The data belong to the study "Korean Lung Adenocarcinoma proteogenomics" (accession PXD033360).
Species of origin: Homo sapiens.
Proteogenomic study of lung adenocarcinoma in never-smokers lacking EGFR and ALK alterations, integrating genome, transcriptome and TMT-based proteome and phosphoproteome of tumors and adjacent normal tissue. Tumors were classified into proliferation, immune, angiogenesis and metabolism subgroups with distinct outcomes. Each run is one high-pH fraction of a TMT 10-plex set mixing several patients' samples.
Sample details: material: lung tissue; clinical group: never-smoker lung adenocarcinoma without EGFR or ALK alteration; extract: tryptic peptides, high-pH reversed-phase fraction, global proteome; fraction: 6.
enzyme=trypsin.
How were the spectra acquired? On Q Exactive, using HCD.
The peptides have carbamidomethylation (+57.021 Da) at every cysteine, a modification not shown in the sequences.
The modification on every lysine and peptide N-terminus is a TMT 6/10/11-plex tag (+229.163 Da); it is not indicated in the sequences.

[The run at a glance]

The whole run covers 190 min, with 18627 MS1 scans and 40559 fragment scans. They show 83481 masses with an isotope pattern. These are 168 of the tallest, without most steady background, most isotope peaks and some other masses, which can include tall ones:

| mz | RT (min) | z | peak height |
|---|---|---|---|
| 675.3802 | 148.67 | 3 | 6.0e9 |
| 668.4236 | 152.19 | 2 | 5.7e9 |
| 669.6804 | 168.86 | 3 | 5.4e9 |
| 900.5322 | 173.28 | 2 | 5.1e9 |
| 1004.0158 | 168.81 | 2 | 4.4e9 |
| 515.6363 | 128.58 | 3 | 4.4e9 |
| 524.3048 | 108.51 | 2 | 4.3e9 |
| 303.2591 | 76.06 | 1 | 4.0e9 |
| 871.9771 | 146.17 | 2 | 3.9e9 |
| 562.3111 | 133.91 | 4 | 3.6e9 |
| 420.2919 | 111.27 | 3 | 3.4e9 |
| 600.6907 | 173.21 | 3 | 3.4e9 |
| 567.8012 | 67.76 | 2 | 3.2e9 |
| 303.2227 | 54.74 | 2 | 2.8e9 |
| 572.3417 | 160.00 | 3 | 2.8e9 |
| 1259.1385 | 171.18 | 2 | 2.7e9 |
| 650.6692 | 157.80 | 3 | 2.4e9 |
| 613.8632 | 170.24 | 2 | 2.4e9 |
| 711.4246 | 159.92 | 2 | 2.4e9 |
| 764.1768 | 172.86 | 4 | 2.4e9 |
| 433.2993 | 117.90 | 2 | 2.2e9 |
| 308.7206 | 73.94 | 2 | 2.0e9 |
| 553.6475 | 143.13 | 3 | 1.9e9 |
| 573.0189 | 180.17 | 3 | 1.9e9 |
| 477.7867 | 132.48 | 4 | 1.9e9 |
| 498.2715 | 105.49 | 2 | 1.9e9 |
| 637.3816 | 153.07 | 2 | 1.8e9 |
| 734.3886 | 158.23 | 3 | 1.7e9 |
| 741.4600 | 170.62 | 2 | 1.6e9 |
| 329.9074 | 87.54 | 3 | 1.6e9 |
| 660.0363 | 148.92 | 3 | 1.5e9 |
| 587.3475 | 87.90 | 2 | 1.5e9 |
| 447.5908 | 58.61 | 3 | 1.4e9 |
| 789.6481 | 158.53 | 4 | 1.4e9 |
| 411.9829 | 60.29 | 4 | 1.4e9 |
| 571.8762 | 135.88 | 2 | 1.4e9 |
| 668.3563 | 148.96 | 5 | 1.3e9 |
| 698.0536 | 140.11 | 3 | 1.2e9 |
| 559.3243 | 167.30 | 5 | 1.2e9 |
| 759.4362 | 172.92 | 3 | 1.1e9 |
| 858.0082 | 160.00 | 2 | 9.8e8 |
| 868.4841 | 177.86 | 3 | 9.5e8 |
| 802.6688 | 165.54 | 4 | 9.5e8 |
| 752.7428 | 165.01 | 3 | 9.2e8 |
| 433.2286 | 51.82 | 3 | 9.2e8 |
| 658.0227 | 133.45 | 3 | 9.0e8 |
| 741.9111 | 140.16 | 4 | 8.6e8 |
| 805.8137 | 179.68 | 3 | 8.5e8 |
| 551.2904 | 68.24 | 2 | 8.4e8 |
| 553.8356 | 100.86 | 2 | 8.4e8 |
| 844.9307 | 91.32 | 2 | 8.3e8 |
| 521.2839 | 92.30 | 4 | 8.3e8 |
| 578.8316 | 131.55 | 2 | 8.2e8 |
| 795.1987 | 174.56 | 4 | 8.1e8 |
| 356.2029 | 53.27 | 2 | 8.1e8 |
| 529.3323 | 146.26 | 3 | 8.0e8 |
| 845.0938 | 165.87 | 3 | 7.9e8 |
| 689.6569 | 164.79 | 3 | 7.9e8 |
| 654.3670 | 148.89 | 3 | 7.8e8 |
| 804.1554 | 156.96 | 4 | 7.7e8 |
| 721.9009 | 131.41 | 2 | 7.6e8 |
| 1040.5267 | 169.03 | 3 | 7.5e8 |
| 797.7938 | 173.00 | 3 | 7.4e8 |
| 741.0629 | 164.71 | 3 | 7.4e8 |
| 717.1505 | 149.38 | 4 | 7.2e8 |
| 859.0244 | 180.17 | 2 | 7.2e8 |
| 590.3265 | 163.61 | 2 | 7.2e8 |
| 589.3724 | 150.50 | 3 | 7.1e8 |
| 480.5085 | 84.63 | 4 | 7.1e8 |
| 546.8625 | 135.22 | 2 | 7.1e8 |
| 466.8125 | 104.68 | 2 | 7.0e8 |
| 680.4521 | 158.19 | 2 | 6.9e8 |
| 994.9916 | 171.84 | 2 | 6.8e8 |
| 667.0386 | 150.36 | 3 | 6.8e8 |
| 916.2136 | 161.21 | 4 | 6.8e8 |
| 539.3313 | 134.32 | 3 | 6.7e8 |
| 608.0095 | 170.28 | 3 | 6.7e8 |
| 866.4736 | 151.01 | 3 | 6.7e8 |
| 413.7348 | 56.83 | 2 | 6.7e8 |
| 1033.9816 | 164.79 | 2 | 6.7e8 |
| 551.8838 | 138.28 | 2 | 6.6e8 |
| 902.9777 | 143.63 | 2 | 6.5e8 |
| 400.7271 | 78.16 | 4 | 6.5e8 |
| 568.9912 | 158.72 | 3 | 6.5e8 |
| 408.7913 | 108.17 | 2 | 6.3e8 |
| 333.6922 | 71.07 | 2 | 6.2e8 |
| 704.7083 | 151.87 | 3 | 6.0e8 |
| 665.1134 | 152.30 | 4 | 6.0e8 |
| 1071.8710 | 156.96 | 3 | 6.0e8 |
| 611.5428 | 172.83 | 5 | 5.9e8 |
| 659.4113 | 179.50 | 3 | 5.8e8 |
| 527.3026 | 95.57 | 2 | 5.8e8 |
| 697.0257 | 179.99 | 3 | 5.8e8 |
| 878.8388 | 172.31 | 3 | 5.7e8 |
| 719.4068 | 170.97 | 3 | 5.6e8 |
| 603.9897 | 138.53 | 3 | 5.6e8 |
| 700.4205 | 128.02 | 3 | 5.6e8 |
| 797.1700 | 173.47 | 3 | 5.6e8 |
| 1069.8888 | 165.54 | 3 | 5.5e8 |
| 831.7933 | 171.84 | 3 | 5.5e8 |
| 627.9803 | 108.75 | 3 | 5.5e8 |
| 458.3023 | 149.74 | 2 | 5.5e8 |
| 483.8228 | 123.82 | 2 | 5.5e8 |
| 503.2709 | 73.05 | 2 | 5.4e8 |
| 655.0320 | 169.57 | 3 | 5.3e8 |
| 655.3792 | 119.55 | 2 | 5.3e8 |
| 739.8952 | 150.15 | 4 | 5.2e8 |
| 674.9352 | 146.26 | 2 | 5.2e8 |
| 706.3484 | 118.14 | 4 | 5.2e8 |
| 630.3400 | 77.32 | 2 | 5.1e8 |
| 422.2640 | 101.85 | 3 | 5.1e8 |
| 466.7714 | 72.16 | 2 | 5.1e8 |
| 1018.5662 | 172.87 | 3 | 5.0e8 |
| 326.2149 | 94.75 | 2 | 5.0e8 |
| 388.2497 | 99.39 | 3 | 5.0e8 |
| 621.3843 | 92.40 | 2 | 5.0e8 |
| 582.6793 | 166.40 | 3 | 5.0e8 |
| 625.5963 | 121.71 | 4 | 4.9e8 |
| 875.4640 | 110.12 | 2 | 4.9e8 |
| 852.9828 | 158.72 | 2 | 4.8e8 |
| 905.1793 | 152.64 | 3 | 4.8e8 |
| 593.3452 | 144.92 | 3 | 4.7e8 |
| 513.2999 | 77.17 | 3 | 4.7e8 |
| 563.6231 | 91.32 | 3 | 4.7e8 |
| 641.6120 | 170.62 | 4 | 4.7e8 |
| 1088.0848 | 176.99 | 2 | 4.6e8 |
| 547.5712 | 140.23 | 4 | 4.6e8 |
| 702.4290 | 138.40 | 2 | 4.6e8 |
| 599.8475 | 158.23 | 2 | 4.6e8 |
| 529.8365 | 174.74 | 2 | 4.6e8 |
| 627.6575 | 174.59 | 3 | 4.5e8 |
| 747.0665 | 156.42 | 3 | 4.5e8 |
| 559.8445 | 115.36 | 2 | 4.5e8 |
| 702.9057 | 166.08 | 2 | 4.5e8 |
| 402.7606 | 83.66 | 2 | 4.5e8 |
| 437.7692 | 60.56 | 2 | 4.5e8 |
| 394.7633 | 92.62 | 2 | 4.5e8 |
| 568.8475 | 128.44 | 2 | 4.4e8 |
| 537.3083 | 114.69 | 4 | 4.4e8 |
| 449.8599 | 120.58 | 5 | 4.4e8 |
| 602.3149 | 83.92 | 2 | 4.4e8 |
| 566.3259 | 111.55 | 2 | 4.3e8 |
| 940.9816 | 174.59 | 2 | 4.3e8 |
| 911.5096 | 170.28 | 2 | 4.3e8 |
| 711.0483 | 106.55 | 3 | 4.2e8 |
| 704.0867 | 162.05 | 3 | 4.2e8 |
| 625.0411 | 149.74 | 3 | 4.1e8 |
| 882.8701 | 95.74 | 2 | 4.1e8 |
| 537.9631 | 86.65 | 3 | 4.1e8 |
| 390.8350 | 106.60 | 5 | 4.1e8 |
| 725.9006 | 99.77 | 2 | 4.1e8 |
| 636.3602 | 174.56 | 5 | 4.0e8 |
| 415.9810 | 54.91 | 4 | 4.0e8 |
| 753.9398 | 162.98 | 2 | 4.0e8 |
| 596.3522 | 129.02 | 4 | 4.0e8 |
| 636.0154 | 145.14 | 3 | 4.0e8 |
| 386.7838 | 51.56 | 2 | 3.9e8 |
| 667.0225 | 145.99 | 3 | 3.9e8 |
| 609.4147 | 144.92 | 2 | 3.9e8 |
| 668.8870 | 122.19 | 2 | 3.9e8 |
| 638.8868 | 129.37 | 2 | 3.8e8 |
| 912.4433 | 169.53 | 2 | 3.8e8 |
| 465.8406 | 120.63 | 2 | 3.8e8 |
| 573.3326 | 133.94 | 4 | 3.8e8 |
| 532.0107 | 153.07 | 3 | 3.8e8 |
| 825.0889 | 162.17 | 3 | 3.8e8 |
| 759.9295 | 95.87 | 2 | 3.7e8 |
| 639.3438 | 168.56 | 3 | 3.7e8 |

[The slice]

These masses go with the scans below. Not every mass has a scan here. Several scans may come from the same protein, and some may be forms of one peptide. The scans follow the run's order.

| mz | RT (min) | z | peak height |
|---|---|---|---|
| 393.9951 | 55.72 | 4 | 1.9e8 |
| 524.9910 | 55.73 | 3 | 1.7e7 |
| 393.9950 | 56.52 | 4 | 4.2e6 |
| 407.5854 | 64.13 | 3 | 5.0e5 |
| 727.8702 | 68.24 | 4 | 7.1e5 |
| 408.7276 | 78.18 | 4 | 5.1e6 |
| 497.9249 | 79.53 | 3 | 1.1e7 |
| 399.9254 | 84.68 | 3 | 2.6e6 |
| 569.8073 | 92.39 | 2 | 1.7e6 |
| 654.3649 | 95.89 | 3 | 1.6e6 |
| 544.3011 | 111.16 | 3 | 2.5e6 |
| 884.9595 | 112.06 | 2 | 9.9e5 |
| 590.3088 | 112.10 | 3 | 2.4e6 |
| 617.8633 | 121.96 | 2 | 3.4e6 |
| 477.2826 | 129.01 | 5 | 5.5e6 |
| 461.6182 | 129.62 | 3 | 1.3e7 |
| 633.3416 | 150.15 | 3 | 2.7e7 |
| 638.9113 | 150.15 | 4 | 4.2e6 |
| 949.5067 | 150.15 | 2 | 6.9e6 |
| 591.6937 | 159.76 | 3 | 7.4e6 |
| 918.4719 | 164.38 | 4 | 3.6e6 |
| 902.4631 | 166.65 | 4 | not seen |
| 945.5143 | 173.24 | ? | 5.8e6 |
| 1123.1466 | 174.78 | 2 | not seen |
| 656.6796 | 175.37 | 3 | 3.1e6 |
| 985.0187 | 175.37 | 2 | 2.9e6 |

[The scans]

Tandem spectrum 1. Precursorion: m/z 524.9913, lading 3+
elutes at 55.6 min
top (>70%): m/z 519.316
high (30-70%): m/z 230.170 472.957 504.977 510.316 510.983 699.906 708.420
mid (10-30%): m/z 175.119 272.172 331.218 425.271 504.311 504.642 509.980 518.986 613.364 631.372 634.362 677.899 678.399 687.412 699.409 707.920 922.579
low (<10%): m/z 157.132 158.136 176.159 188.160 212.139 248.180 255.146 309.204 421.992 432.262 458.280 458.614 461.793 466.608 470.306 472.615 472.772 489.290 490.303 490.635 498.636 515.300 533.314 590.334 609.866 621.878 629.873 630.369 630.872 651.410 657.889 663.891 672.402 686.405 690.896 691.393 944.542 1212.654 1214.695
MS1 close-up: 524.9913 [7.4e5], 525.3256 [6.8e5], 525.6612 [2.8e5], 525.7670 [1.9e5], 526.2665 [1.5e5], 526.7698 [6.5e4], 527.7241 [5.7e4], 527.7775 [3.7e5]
Peak annotations:
175.119  y1
272.172  y2
470.306  y6++
621.878  y9++
331.218  b1
432.262  b2
533.314  b3
634.362  b4
944.542  b7
472.772  b7++
255.146  y2-NH3
922.579  y6-NH3
461.793  y6-NH3++
613.364  y9-NH3++
515.300  b3-H2O
518.986  precursor-H2O+++
519.316  precursor-NH3+++
230.170  whole tag
Call: TTTTPGRKPR
Posterior probability: 99%
Source protein: High mobility group protein HMG-I/HMG-Y (HMGA1, P17096)

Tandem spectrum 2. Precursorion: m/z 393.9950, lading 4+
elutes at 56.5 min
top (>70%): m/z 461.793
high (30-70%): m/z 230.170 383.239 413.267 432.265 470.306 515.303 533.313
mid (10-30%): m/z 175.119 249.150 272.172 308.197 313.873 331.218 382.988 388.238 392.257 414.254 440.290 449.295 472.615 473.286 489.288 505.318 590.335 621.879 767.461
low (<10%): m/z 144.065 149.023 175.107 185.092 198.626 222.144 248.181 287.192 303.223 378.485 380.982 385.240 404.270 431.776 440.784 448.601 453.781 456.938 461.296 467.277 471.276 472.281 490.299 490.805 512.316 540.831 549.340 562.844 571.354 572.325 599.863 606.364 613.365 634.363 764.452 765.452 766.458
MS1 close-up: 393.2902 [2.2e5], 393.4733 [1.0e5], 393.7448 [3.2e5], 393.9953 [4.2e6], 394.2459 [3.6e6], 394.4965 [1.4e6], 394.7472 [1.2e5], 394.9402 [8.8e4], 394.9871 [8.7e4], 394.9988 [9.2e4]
Same neutral mass as scan 1, in a different charge state. The peaks in common include that scan's b1, b2, b3, b4, y1, y2, y6++ and y9++.
Peak annotations:
175.119  y1
272.172  y2
470.306  y6++
313.873  y6+++
571.354  y8++
621.879  y9++
331.218  b1
432.265  b2
533.313  b3
634.363  b4
413.267  y5-NH3++
461.793  y6-NH3++
512.316  y7-NH3++
562.844  y8-NH3++
613.365  y9-NH3++
414.254  b2-H2O
515.303  b3-H2O
303.223  a1
404.270  a2
505.318  a3
606.364  a4
230.170  whole tag
Call: TTTTPGRKPR
Posterior probability: 99%
Source protein: High mobility group protein HMG-I/HMG-Y (HMGA1, P17096)

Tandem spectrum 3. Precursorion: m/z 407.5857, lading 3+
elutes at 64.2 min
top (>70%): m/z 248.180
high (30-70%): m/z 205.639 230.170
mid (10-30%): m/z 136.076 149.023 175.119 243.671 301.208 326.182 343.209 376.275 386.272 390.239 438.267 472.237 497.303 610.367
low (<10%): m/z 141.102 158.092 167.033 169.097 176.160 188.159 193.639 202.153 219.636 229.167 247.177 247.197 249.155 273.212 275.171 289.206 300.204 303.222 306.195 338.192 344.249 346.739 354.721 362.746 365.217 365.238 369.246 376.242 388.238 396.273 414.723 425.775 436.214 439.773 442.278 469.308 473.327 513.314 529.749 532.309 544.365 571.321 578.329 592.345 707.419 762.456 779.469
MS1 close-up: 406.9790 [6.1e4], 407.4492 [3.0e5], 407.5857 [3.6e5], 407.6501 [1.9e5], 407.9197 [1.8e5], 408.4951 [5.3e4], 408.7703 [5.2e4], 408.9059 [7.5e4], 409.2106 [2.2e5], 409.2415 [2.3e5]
Peak annotations:
175.119  y1
343.209  y3
442.278  y4
513.314  y5
610.367  y6
707.419  y7
386.272  b1
193.639  b1++
306.195  b3++
354.721  b4++
779.469  b5
390.239  b5++
439.773  b6++
158.092  y1-NH3
326.182  y3-NH3
497.303  b2-NH3
249.155  b2-NH3++
365.217  internal PPAV
230.170  whole tag
Call: RQPPAVPAR
Posterior probability: 99%
Source protein: Disabled homolog 2 (DAB2, P98082)

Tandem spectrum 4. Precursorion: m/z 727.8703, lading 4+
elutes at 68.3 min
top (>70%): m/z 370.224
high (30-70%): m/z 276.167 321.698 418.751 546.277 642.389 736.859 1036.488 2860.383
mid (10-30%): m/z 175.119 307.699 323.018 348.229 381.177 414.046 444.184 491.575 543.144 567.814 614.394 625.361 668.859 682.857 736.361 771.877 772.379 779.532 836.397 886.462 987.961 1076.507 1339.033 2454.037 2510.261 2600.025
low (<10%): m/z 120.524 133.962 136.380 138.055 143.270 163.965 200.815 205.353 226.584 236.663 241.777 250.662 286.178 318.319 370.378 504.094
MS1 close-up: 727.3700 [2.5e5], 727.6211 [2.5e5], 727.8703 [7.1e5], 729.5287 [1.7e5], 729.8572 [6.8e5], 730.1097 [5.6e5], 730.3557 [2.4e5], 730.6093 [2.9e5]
Peak annotations:
175.119  y1
276.167  y2
546.277  y10++
736.361  y14++
771.877  y15++
836.397  y16++
250.662  b2++
286.178  b3++
642.389  b4
321.698  b4++
370.224  b5++
418.751  b6++
567.814  b9++
682.857  b11++
625.361  b4-NH3
614.394  a4
381.177  internal PPGE
736.859  y14++ M+1
772.379  y15++ M+1
Call: RNAAPPPSNTEAPPGETRTEAGAETR via the M+2 peak
Posterior probability: 90%
Source protein: ATP-dependent RNA helicase DDX24 (DDX24, Q9GZR7)

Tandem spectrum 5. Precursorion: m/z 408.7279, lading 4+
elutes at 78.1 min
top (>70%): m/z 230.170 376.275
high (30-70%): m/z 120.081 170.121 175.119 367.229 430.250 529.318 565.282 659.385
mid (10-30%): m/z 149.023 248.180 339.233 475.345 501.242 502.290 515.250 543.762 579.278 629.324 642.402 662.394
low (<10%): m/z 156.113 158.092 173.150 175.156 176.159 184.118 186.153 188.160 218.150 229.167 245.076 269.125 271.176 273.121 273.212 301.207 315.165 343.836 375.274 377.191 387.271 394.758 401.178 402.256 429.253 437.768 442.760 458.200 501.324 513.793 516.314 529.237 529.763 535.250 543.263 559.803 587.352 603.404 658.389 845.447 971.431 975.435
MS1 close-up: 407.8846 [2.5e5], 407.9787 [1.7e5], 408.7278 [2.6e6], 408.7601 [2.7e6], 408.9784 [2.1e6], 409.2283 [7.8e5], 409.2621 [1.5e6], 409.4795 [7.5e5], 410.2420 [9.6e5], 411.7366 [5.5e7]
Peak annotations:
376.275  y1
475.345  y2
603.404  y4
437.768  y6++
502.290  y7++
559.803  y8++
367.229  b1
184.118  b1++
629.324  b3
315.165  b3++
515.250  b6++
343.836  b6+++
543.762  b7++
579.278  b8++
429.253  y6-NH3++
535.250  b7-NH3++
339.233  a1
401.178  internal DER
458.200  internal ERDG
120.081  imm. F
230.170  whole tag
Call: HFDERDGAVK
Posterior probability: 99%
Source protein: Heterogeneous nuclear ribonucleoprotein Q (SYNCRIP, O60506)

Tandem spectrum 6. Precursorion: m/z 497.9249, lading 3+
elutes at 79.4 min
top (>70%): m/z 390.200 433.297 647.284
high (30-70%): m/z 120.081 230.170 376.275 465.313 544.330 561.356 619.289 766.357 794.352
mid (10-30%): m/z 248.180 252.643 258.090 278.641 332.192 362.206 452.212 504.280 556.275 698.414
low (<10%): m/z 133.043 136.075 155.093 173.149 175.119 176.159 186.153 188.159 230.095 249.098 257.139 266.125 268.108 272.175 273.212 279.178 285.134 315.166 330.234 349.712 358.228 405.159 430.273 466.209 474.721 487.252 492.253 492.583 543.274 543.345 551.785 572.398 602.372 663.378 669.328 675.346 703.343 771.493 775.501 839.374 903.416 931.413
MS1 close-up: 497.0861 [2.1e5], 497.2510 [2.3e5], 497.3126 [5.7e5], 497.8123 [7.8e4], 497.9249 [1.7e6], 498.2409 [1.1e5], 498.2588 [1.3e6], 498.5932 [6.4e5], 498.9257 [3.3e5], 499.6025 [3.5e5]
Peak annotations:
376.275  y1
433.297  y2
561.356  y3
698.414  y4
349.712  y4++
551.785  y7++
390.200  b1
487.252  b2
647.284  b3
794.352  b4
931.413  b5
466.209  b5++
543.345  y3-H2O
544.330  y3-NH3
543.274  y7-NH3++
362.206  a1
619.289  a3
766.357  a4
903.416  a5
492.253  precursor-NH3+++
230.095  internal PC-CO
257.139  internal FH-CO
258.090  internal PC
266.125  internal HQ
285.134  internal FH
405.159  internal PCF
120.081  imm. F
133.043  imm. C(cam)
230.170  whole tag
492.583  precursor-NH3+++ M+1
Call: CPCFHQGK
Posterior probability: 99%
Source protein: von Willebrand factor (VWF, P04275)

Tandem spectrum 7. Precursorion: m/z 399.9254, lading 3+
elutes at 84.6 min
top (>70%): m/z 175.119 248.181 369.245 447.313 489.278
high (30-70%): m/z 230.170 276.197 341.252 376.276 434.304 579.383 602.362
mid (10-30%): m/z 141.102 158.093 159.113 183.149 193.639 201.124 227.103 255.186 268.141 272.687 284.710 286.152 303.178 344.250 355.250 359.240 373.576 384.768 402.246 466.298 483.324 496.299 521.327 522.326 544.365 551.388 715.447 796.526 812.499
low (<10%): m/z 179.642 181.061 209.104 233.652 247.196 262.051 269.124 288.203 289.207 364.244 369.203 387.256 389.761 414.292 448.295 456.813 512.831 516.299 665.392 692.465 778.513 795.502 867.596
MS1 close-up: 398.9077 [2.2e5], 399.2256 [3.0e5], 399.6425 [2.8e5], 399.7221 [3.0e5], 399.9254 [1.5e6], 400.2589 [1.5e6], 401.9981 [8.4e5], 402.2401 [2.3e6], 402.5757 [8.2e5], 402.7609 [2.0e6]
Peak annotations:
175.119  y1
303.178  y2
402.246  y3
489.278  y4
602.362  y5
715.447  y6
812.499  y7
193.639  b1++
483.324  b2
355.250  b4++
796.526  b5
158.093  y1-NH3
286.152  y2-NH3
466.298  b2-NH3
233.652  b2-NH3++
579.383  b3-NH3
692.465  b4-NH3
778.513  b5-H2O
389.761  b5-H2O++
230.170  whole tag
Call: RPILSVQR
Posterior probability: 99%
Source protein: Transmembrane protein 104 (TMEM104, Q8NE00)

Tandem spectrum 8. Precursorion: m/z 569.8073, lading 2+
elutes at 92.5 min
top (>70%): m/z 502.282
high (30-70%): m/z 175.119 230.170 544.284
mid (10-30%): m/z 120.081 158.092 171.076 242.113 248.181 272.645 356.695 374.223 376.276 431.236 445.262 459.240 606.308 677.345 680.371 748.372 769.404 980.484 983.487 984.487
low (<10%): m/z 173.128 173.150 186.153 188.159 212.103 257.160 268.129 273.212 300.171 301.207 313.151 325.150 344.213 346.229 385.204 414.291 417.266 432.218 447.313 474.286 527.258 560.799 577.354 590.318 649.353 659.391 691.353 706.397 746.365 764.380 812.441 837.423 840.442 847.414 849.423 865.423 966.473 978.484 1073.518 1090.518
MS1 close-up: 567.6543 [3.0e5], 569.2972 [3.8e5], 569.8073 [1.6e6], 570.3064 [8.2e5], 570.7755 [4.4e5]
Peak annotations:
175.119  y1
680.371  y6
344.213  b1
459.240  b2
606.308  b3
677.345  b4
764.380  b5
865.423  b6
158.092  y1-NH3
257.160  y2-NH3
746.365  b5-H2O
847.414  b6-H2O
649.353  a4
560.799  precursor-H2O++
120.081  imm. F
230.170  whole tag
Call: NDFASTVR
Posterior probability: 99%
Source protein: Cytochrome c oxidase subunit 5A, mitochondrial (COX5A, P20674)

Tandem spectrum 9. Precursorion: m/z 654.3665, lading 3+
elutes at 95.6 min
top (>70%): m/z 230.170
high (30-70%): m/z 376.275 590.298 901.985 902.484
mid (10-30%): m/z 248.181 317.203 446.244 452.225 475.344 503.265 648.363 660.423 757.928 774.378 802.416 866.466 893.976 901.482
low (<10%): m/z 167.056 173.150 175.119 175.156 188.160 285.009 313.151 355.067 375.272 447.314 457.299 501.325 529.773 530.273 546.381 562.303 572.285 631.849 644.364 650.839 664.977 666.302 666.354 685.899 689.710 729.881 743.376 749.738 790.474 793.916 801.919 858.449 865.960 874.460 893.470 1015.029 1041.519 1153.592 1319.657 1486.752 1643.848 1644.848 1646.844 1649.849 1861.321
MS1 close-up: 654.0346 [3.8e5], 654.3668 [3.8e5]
Peak annotations:
376.275  y1
475.344  y2
546.381  y3
660.423  y4
685.899  y10++
757.928  y12++
317.203  b1
446.244  b2
503.265  b3
590.298  b4
774.378  b6
529.773  b8++
650.839  b10++
743.376  b12++
572.285  b4-H2O
1041.519  b8-NH3
562.303  a4
648.363  precursor-NH3+++
313.151  internal PSQ
230.170  whole tag
530.273  b8++ M+1
Call: SEGSPSQRLENAVK via the M+1 peak
Posterior probability: 99%
Source protein: Mitogen-activated protein kinase kinase kinase kinase 4 (MAP4K4, O95819)

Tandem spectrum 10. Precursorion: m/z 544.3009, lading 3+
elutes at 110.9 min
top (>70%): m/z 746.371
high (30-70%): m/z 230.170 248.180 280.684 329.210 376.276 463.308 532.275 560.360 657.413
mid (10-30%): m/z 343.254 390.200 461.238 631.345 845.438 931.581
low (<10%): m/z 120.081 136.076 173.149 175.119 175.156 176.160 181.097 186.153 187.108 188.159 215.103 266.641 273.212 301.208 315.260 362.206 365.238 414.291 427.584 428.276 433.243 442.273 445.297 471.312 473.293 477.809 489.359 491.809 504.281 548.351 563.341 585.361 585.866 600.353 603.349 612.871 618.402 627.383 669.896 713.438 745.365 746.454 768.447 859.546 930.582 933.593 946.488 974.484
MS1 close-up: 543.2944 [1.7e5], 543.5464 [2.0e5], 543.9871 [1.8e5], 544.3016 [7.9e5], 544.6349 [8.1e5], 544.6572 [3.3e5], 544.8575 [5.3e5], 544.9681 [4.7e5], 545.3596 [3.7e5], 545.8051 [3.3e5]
Peak annotations:
376.276  y1
463.308  y2
560.360  y3
280.684  y3++
657.413  y4
329.210  y4++
390.200  b1
461.238  b2
532.275  b3
631.345  b4
746.371  b5
845.438  b6
974.484  b7
445.297  y2-H2O
768.447  y5-H2O
362.206  a1
433.243  a2
504.281  a3
603.349  a4
946.488  a7
187.108  internal VD-CO
215.103  internal VD
230.170  whole tag
Call: CAAVDVEPPSK
Posterior probability: 99%
Source protein: Spliceosome associated factor 3, U4/U6 recycling protein (SART3, Q15020)

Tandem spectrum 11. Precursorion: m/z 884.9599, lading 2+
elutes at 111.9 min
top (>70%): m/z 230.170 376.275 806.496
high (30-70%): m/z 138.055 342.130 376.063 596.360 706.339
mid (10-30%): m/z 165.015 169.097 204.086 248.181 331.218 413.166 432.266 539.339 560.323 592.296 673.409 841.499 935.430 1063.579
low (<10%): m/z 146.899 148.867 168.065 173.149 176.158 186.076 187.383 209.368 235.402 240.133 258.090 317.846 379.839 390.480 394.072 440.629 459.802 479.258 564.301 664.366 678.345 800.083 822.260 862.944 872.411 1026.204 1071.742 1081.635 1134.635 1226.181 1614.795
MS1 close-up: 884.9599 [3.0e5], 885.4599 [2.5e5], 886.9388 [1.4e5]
Peak annotations:
376.275  y1
539.339  y2
596.360  y3
806.496  y5
1063.579  y7
331.218  b1
432.266  b2
592.296  b3
706.339  b4
564.301  a3
678.345  a4
230.170  whole tag
Call: TTCNPCPLGYK
Posterior probability: 99%
Source protein: von Willebrand factor (VWF, P04275)

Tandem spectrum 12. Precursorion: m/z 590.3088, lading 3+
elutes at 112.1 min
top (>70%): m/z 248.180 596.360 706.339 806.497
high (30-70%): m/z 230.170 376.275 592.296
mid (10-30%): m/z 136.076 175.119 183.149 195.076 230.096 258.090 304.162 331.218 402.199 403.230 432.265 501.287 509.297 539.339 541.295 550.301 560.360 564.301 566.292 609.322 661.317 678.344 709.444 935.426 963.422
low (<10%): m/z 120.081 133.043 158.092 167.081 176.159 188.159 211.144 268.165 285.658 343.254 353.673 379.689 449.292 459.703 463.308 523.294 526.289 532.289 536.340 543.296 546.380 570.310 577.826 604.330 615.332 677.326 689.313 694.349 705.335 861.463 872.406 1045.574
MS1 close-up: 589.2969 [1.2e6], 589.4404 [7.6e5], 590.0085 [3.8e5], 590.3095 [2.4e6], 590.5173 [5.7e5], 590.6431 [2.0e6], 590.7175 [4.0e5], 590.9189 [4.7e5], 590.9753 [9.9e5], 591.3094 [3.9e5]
Same neutral mass as scan 11, at another charge and at about the same time. Shared peaks include scan 11's b1, b2, b3, b4, y1, y2, y3 and y5.
Peak annotations:
376.275  y1
539.339  y2
596.360  y3
709.444  y4
806.497  y5
532.289  y7++
331.218  b1
432.265  b2
592.296  b3
706.339  b4
963.422  b6
689.313  b4-NH3
564.301  a3
678.344  a4
935.426  a6
183.149  internal PL-CO
211.144  internal PL
230.096  internal PC-CO
258.090  internal PC
268.165  internal PLG
133.043  imm. C(cam)
136.076  imm. Y
230.170  whole tag
Call: TTCNPCPLGYK
Posterior probability: 99%
Source protein: von Willebrand factor (VWF, P04275)

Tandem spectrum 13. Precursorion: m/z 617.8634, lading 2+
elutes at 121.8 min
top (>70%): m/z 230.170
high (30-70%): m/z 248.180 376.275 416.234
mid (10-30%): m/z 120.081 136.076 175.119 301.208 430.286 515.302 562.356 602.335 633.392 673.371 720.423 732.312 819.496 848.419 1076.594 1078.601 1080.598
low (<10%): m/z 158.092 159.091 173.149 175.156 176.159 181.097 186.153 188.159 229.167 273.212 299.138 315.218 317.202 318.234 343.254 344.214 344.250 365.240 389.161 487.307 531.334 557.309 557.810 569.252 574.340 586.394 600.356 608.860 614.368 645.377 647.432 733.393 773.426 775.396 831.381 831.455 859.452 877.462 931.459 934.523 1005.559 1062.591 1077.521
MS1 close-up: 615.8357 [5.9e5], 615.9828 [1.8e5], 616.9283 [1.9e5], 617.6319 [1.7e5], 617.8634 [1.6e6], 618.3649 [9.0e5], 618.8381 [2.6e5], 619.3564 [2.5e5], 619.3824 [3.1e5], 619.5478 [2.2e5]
Peak annotations:
376.275  y1
562.356  y2
633.392  y3
720.423  y4
819.496  y5
934.523  y6
301.208  b1
416.234  b2
515.302  b3
602.335  b4
673.371  b5
859.452  b6
273.212  a1
487.307  a3
574.340  a4
645.377  a5
831.455  a6
608.860  precursor-H2O++
159.091  imm. W
230.170  whole tag
Call: ADVSAWK
Posterior probability: 99%
Source protein: ATP-dependent RNA helicase DDX24 (DDX24, Q9GZR7)
Probably mixed in: SLTSEDSAVYYCAR (3+, m/z 617.63): y1 175.119, b2 430.286, b3 531.334, y4 569.252, y5 732.312, y6 831.381

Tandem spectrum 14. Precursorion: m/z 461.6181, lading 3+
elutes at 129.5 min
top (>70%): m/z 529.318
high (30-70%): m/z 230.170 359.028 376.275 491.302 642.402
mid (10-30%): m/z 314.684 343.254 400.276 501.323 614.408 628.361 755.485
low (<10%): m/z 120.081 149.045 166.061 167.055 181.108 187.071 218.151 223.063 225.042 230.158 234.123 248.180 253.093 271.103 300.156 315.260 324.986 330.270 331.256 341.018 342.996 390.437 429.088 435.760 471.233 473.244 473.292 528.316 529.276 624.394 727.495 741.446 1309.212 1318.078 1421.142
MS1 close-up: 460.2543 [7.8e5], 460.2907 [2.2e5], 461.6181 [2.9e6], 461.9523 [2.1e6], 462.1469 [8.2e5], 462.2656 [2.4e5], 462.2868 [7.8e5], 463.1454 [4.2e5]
Peak annotations:
376.275  y1
491.302  y2
628.361  y3
314.684  y3++
741.446  y4
343.254  b1
400.276  b2
529.318  b3
642.402  b4
755.485  b5
473.292  y2-H2O
624.394  b4-H2O
315.260  a1
501.323  a3
614.408  a4
727.495  a5
187.071  internal GE
253.093  internal HD
300.156  internal GEL
230.170  whole tag
Call: LGELLHDK
Posterior probability: 99%
Source protein: N-alpha-acetyltransferase 35, NatC auxiliary subunit (NAA35, Q5VZE5)

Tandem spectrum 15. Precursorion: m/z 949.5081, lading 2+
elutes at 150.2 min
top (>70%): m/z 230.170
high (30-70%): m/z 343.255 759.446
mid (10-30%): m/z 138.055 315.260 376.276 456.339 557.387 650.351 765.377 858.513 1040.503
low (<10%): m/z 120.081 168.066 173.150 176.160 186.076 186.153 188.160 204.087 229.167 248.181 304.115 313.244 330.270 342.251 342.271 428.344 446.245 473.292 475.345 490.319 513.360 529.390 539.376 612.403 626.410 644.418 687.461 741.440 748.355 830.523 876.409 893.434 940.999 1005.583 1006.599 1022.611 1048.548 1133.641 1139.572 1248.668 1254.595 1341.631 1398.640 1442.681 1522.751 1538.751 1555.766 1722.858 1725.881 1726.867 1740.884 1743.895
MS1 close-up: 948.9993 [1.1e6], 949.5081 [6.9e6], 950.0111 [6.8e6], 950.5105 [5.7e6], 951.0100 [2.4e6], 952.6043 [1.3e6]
Peak annotations:
376.276  y1
490.319  y2
650.351  y3
765.377  y4
893.434  y5
1040.503  y6
1139.572  y7
1254.595  y8
1341.631  y9
1442.681  y10
1555.766  y11
343.255  b1
456.339  b2
557.387  b3
644.418  b4
759.446  b5
858.513  b6
1005.583  b7
1133.641  b8
1248.668  b9
1522.751  b11
473.292  y2-NH3
748.355  y4-NH3
876.409  y5-NH3
539.376  b3-H2O
626.410  b4-H2O
741.440  b5-H2O
315.260  a1
428.344  a2
529.390  a3
830.523  a6
940.999  precursor-NH3++
304.115  internal TSD
120.081  imm. F
230.170  whole tag
Call: ILTSDVFQDCNK
Posterior probability: 99%
Source protein: von Willebrand factor (VWF, P04275)

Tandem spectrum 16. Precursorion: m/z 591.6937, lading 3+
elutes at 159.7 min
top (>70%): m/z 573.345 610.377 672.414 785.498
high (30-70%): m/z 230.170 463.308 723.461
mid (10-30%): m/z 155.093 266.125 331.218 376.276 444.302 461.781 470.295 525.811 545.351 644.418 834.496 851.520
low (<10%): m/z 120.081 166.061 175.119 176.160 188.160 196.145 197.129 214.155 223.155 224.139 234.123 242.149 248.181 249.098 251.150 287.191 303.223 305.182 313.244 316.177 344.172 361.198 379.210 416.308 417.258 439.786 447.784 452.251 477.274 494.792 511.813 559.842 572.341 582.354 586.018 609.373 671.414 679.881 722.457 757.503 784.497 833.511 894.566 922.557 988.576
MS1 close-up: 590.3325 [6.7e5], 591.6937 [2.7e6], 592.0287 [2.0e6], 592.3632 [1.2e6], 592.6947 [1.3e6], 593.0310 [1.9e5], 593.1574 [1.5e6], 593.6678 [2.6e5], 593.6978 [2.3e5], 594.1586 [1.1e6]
Peak annotations:
376.276  y1
463.308  y2
610.377  y3
723.461  y4
851.520  y5
988.576  y6
494.792  y6++
331.218  b1
444.302  b2
573.345  b3
672.414  b4
785.498  b5
922.557  b6
461.781  b6++
525.811  b7++
582.354  b8++
223.155  y2-H2O++
833.511  y5-H2O
834.496  y5-NH3
417.258  y5-H2O++
303.223  a1
416.308  a2
545.351  a3
644.418  a4
757.503  a5
894.566  a6
586.018  precursor-NH3+++
214.155  internal QI-CO
242.149  internal QI
251.150  internal LH
266.125  internal HQ
379.210  internal LHQ
120.081  imm. F
230.170  whole tag
Call: TLEVLHQIFSK
Posterior probability: 99%
Source protein: Polypyrimidine tract-binding protein 3 (PTBP3, O95758)

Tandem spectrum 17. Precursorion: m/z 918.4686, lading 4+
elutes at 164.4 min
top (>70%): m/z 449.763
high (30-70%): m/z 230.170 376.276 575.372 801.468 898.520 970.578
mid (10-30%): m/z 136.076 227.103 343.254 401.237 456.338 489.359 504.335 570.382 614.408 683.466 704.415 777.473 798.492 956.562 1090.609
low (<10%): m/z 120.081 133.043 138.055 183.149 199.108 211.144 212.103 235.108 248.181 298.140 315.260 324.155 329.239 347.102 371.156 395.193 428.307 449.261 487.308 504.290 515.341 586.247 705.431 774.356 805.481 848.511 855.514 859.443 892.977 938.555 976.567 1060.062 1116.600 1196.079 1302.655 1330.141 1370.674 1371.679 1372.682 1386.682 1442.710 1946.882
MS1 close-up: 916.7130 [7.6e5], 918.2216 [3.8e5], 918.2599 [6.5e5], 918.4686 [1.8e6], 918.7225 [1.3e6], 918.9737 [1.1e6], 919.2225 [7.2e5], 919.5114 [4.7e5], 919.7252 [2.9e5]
Peak annotations:
376.276  y1
504.335  y2
575.372  y3
704.415  y4
801.468  y5
401.237  y5++
898.520  y6
449.763  y6++
892.977  y14++
343.254  b1
456.338  b2
570.382  b3
683.466  b4
798.492  b5
855.514  b6
956.562  b7
1116.600  b8
1302.655  b10
1196.079  b19++
1330.141  b22++
1386.682  b23++
487.308  y2-NH3
938.555  b7-H2O
1371.679  b11-H2O
315.260  a1
183.149  internal LP-CO
199.108  internal PE-CO
211.144  internal LP
212.103  internal PN
227.103  internal PE
235.108  internal SF
298.140  internal PEA
324.155  internal PPE
347.102  internal CAD
395.193  internal PPEA
120.081  imm. F
133.043  imm. C(cam)
136.076  imm. Y
230.170  whole tag
1372.682  b11-H2O M+1
Call: LLNLDGTCADSYSFVFSRDPNGLPPEAQK via the M+1 peak
Posterior probability: 95%
Source protein: Retinol-binding protein 4 (RBP4, P02753)

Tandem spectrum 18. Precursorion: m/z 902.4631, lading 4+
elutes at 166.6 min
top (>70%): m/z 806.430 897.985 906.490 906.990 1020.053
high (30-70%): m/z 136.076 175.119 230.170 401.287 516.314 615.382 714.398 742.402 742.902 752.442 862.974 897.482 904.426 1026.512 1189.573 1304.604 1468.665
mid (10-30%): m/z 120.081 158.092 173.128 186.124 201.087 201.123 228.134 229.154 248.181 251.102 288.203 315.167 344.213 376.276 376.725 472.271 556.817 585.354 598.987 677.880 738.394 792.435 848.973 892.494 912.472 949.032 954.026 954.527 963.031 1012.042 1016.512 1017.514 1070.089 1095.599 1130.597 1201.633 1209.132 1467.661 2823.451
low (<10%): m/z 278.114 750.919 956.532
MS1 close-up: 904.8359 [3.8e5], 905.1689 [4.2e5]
Peak annotations:
175.119  y1
288.203  y2
401.287  y3
516.314  y4
615.382  y5
752.442  y6
376.725  y6++
912.472  y7
1026.512  y8
1189.573  y9
1304.604  y10
1467.661  y11
344.213  b1
472.271  b2
585.354  b3
714.398  b4
956.532  b6
556.817  b7++
677.880  b9++
742.402  b10++
806.430  b11++
862.974  b12++
906.490  b13++
963.031  b14++
1020.053  b15++
158.092  y1-NH3
1095.599  b7-NH3
897.482  b13-H2O++
954.026  b14-H2O++
954.527  b14-NH3++
173.128  internal LS-CO
201.123  internal LS
228.134  internal IN
278.114  internal YN
315.167  internal SIN
136.076  imm. Y
230.170  whole tag
742.902  b10++ M+1
897.985  b13-H2O++ M+1
906.990  b13++ M+1
1468.665  y11 M+1
Call: NQLEIERLEEQLSINVYDYNCHVDLIR via the M+2 peak
Posterior probability: 99%
Source protein: Spliceosome associated factor 3, U4/U6 recycling protein (SART3, Q15020)

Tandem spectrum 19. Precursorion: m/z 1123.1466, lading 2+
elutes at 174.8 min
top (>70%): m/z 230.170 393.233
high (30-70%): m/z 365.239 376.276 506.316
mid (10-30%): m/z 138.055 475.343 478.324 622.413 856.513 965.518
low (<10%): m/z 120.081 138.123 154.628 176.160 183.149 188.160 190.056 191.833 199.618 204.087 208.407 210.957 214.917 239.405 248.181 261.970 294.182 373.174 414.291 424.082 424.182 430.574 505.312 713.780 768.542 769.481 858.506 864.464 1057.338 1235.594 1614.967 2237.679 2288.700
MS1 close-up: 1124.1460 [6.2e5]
Peak annotations:
376.276  y1
475.343  y2
622.413  y3
769.481  y4
856.513  y5
393.233  b1
506.316  b2
864.464  b6
965.518  b7
365.239  a1
478.324  a2
373.174  internal SSTP
120.081  imm. F
230.170  whole tag
Call: YLPSSSTPLTLSFFVK
Posterior probability: 99%
Source protein: Tandem C2 domains nuclear protein (TC2N, Q8N9U0)

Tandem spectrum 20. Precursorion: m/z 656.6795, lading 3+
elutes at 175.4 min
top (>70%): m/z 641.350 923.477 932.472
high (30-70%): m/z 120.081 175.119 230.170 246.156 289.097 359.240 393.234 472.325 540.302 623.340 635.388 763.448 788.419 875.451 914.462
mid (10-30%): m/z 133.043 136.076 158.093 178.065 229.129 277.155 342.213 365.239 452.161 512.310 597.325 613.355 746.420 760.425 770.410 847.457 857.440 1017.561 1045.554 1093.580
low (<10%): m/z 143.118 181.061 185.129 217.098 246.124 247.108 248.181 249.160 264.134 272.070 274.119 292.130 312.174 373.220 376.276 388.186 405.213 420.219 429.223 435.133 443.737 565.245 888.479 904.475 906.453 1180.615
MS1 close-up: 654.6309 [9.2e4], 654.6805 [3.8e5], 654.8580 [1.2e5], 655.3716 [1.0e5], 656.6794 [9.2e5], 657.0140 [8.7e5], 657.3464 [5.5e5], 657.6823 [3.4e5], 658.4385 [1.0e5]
Peak annotations:
175.119  y1
246.156  y2
359.240  y3
472.325  y4
635.388  y5
763.448  y6
923.477  y7
1093.580  y9
1180.615  y10
393.234  b1
540.302  b2
641.350  b3
788.419  b4
875.451  b5
932.472  b6
1045.554  b7
158.093  y1-NH3
229.129  y2-NH3
342.213  y3-NH3
746.420  y6-NH3
906.453  y7-NH3
623.340  b3-H2O
770.410  b4-H2O
857.440  b5-H2O
914.462  b6-H2O
365.239  a1
512.310  a2
613.355  a3
760.425  a4
847.457  a5
904.475  a6
1017.561  a7
185.129  internal LA
249.160  internal YL-CO
264.134  internal QY-CO
277.155  internal YL
289.097  internal CQ
292.130  internal QY
405.213  internal QYL
452.161  internal CQY
565.245  internal ICQY
120.081  imm. F
133.043  imm. C(cam)
136.076  imm. Y
230.170  whole tag
Call: YFTFSGICQYLLAR
Posterior probability: 99%
Source protein: von Willebrand factor (VWF, P04275)

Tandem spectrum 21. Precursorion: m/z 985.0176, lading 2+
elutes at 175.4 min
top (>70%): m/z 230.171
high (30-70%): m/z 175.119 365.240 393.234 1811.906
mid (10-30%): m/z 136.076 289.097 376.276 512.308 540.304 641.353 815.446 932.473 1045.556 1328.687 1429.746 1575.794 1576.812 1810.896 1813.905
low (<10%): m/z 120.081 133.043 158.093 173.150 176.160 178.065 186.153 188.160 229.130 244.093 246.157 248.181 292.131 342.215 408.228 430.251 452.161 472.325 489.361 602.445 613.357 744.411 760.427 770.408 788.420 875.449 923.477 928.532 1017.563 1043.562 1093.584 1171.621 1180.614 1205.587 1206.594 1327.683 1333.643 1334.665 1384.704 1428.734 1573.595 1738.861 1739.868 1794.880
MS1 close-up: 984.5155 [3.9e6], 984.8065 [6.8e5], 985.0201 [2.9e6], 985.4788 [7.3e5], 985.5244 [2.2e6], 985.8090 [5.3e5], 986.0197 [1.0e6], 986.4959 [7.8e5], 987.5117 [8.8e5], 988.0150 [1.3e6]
Peak annotations:
175.119  y1
246.157  y2
472.325  y4
923.477  y7
1093.584  y9
1180.614  y10
1327.683  y11
1428.734  y12
1575.794  y13
393.234  b1
540.304  b2
641.353  b3
788.420  b4
875.449  b5
932.473  b6
1045.556  b7
1205.587  b8
1333.643  b9
158.093  y1-NH3
229.130  y2-NH3
342.215  y3-NH3
770.408  b4-H2O
365.240  a1
512.308  a2
613.357  a3
760.427  a4
1017.563  a7
289.097  internal CQ
292.131  internal QY
452.161  internal CQY
120.081  imm. F
133.043  imm. C(cam)
136.076  imm. Y
230.171  whole tag
1206.594  b8 M+1
1328.687  y11 M+1
1429.746  y12 M+1
Call: YFTFSGICQYLLAR via the M+1 peak
Posterior probability: 99%
Source protein: von Willebrand factor (VWF, P04275)

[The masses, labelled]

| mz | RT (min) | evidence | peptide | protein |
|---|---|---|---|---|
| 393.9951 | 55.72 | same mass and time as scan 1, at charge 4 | TTTTPGRKPR | HMGA1 |
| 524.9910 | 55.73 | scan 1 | TTTTPGRKPR | HMGA1 |
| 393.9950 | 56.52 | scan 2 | TTTTPGRKPR | HMGA1 |
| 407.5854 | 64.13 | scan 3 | RQPPAVPAR | DAB2 |
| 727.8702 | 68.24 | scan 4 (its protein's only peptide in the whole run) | RNAAPPPSNTEAPPGETRTEAGAETR via the M+2 peak | DDX24 (rests on one peptide) |
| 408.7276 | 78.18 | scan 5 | HFDERDGAVK | SYNCRIP |
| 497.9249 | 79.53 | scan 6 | CPCFHQGK | VWF |
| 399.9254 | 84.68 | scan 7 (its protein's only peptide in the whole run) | RPILSVQR | TMEM104 (rests on one peptide) |
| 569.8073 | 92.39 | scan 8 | NDFASTVR | COX5A |
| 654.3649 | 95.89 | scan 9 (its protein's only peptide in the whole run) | SEGSPSQRLENAVK via the M+1 peak | MAP4K4 (rests on one peptide) |
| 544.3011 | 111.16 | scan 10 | CAAVDVEPPSK | SART3 |
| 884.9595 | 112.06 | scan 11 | TTCNPCPLGYK | VWF |
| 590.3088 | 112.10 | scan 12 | TTCNPCPLGYK | VWF |
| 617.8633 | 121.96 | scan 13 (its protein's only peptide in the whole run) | ADVSAWK | DDX24 (rests on one peptide) |
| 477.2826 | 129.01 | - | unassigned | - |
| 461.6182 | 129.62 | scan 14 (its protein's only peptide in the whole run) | LGELLHDK | NAA35 (rests on one peptide) |
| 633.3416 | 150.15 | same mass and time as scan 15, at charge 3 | ILTSDVFQDCNK | VWF |
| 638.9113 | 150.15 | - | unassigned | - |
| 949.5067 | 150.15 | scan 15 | ILTSDVFQDCNK | VWF |
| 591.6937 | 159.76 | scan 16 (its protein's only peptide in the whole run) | TLEVLHQIFSK | PTBP3 (rests on one peptide) |
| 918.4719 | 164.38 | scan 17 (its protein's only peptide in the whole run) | LLNLDGTCADSYSFVFSRDPNGLPPEAQK via the M+1 peak | RBP4 (rests on one peptide) |
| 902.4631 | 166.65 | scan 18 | NQLEIERLEEQLSINVYDYNCHVDLIR via the M+2 peak | SART3 |
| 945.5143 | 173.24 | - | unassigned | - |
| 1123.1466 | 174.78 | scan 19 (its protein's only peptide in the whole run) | YLPSSSTPLTLSFFVK | TC2N (rests on one peptide) |
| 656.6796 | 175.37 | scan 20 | YFTFSGICQYLLAR | VWF |
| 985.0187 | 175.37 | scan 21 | YFTFSGICQYLLAR via the M+1 peak | VWF |

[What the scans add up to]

- Scans 4 and 13: 2 peptides of ATP-dependent RNA helicase DDX24 (DDX24, Q9GZR7). These scans cover residues 189-195 and 261-286 of its 859 residues.
- Scans 6, 11, 12, 15, 20 and 21: 4 peptides of von Willebrand factor (VWF, P04275). These scans cover residues 403-416, 827-834, 1062-1073 and 2622-2632 of its 2813 residues.
- Scans 10 and 18: 2 peptides of Spliceosome associated factor 3, U4/U6 recycling protein (SART3, Q15020). These scans cover residues 94-120 and 670-680 of its 963 residues.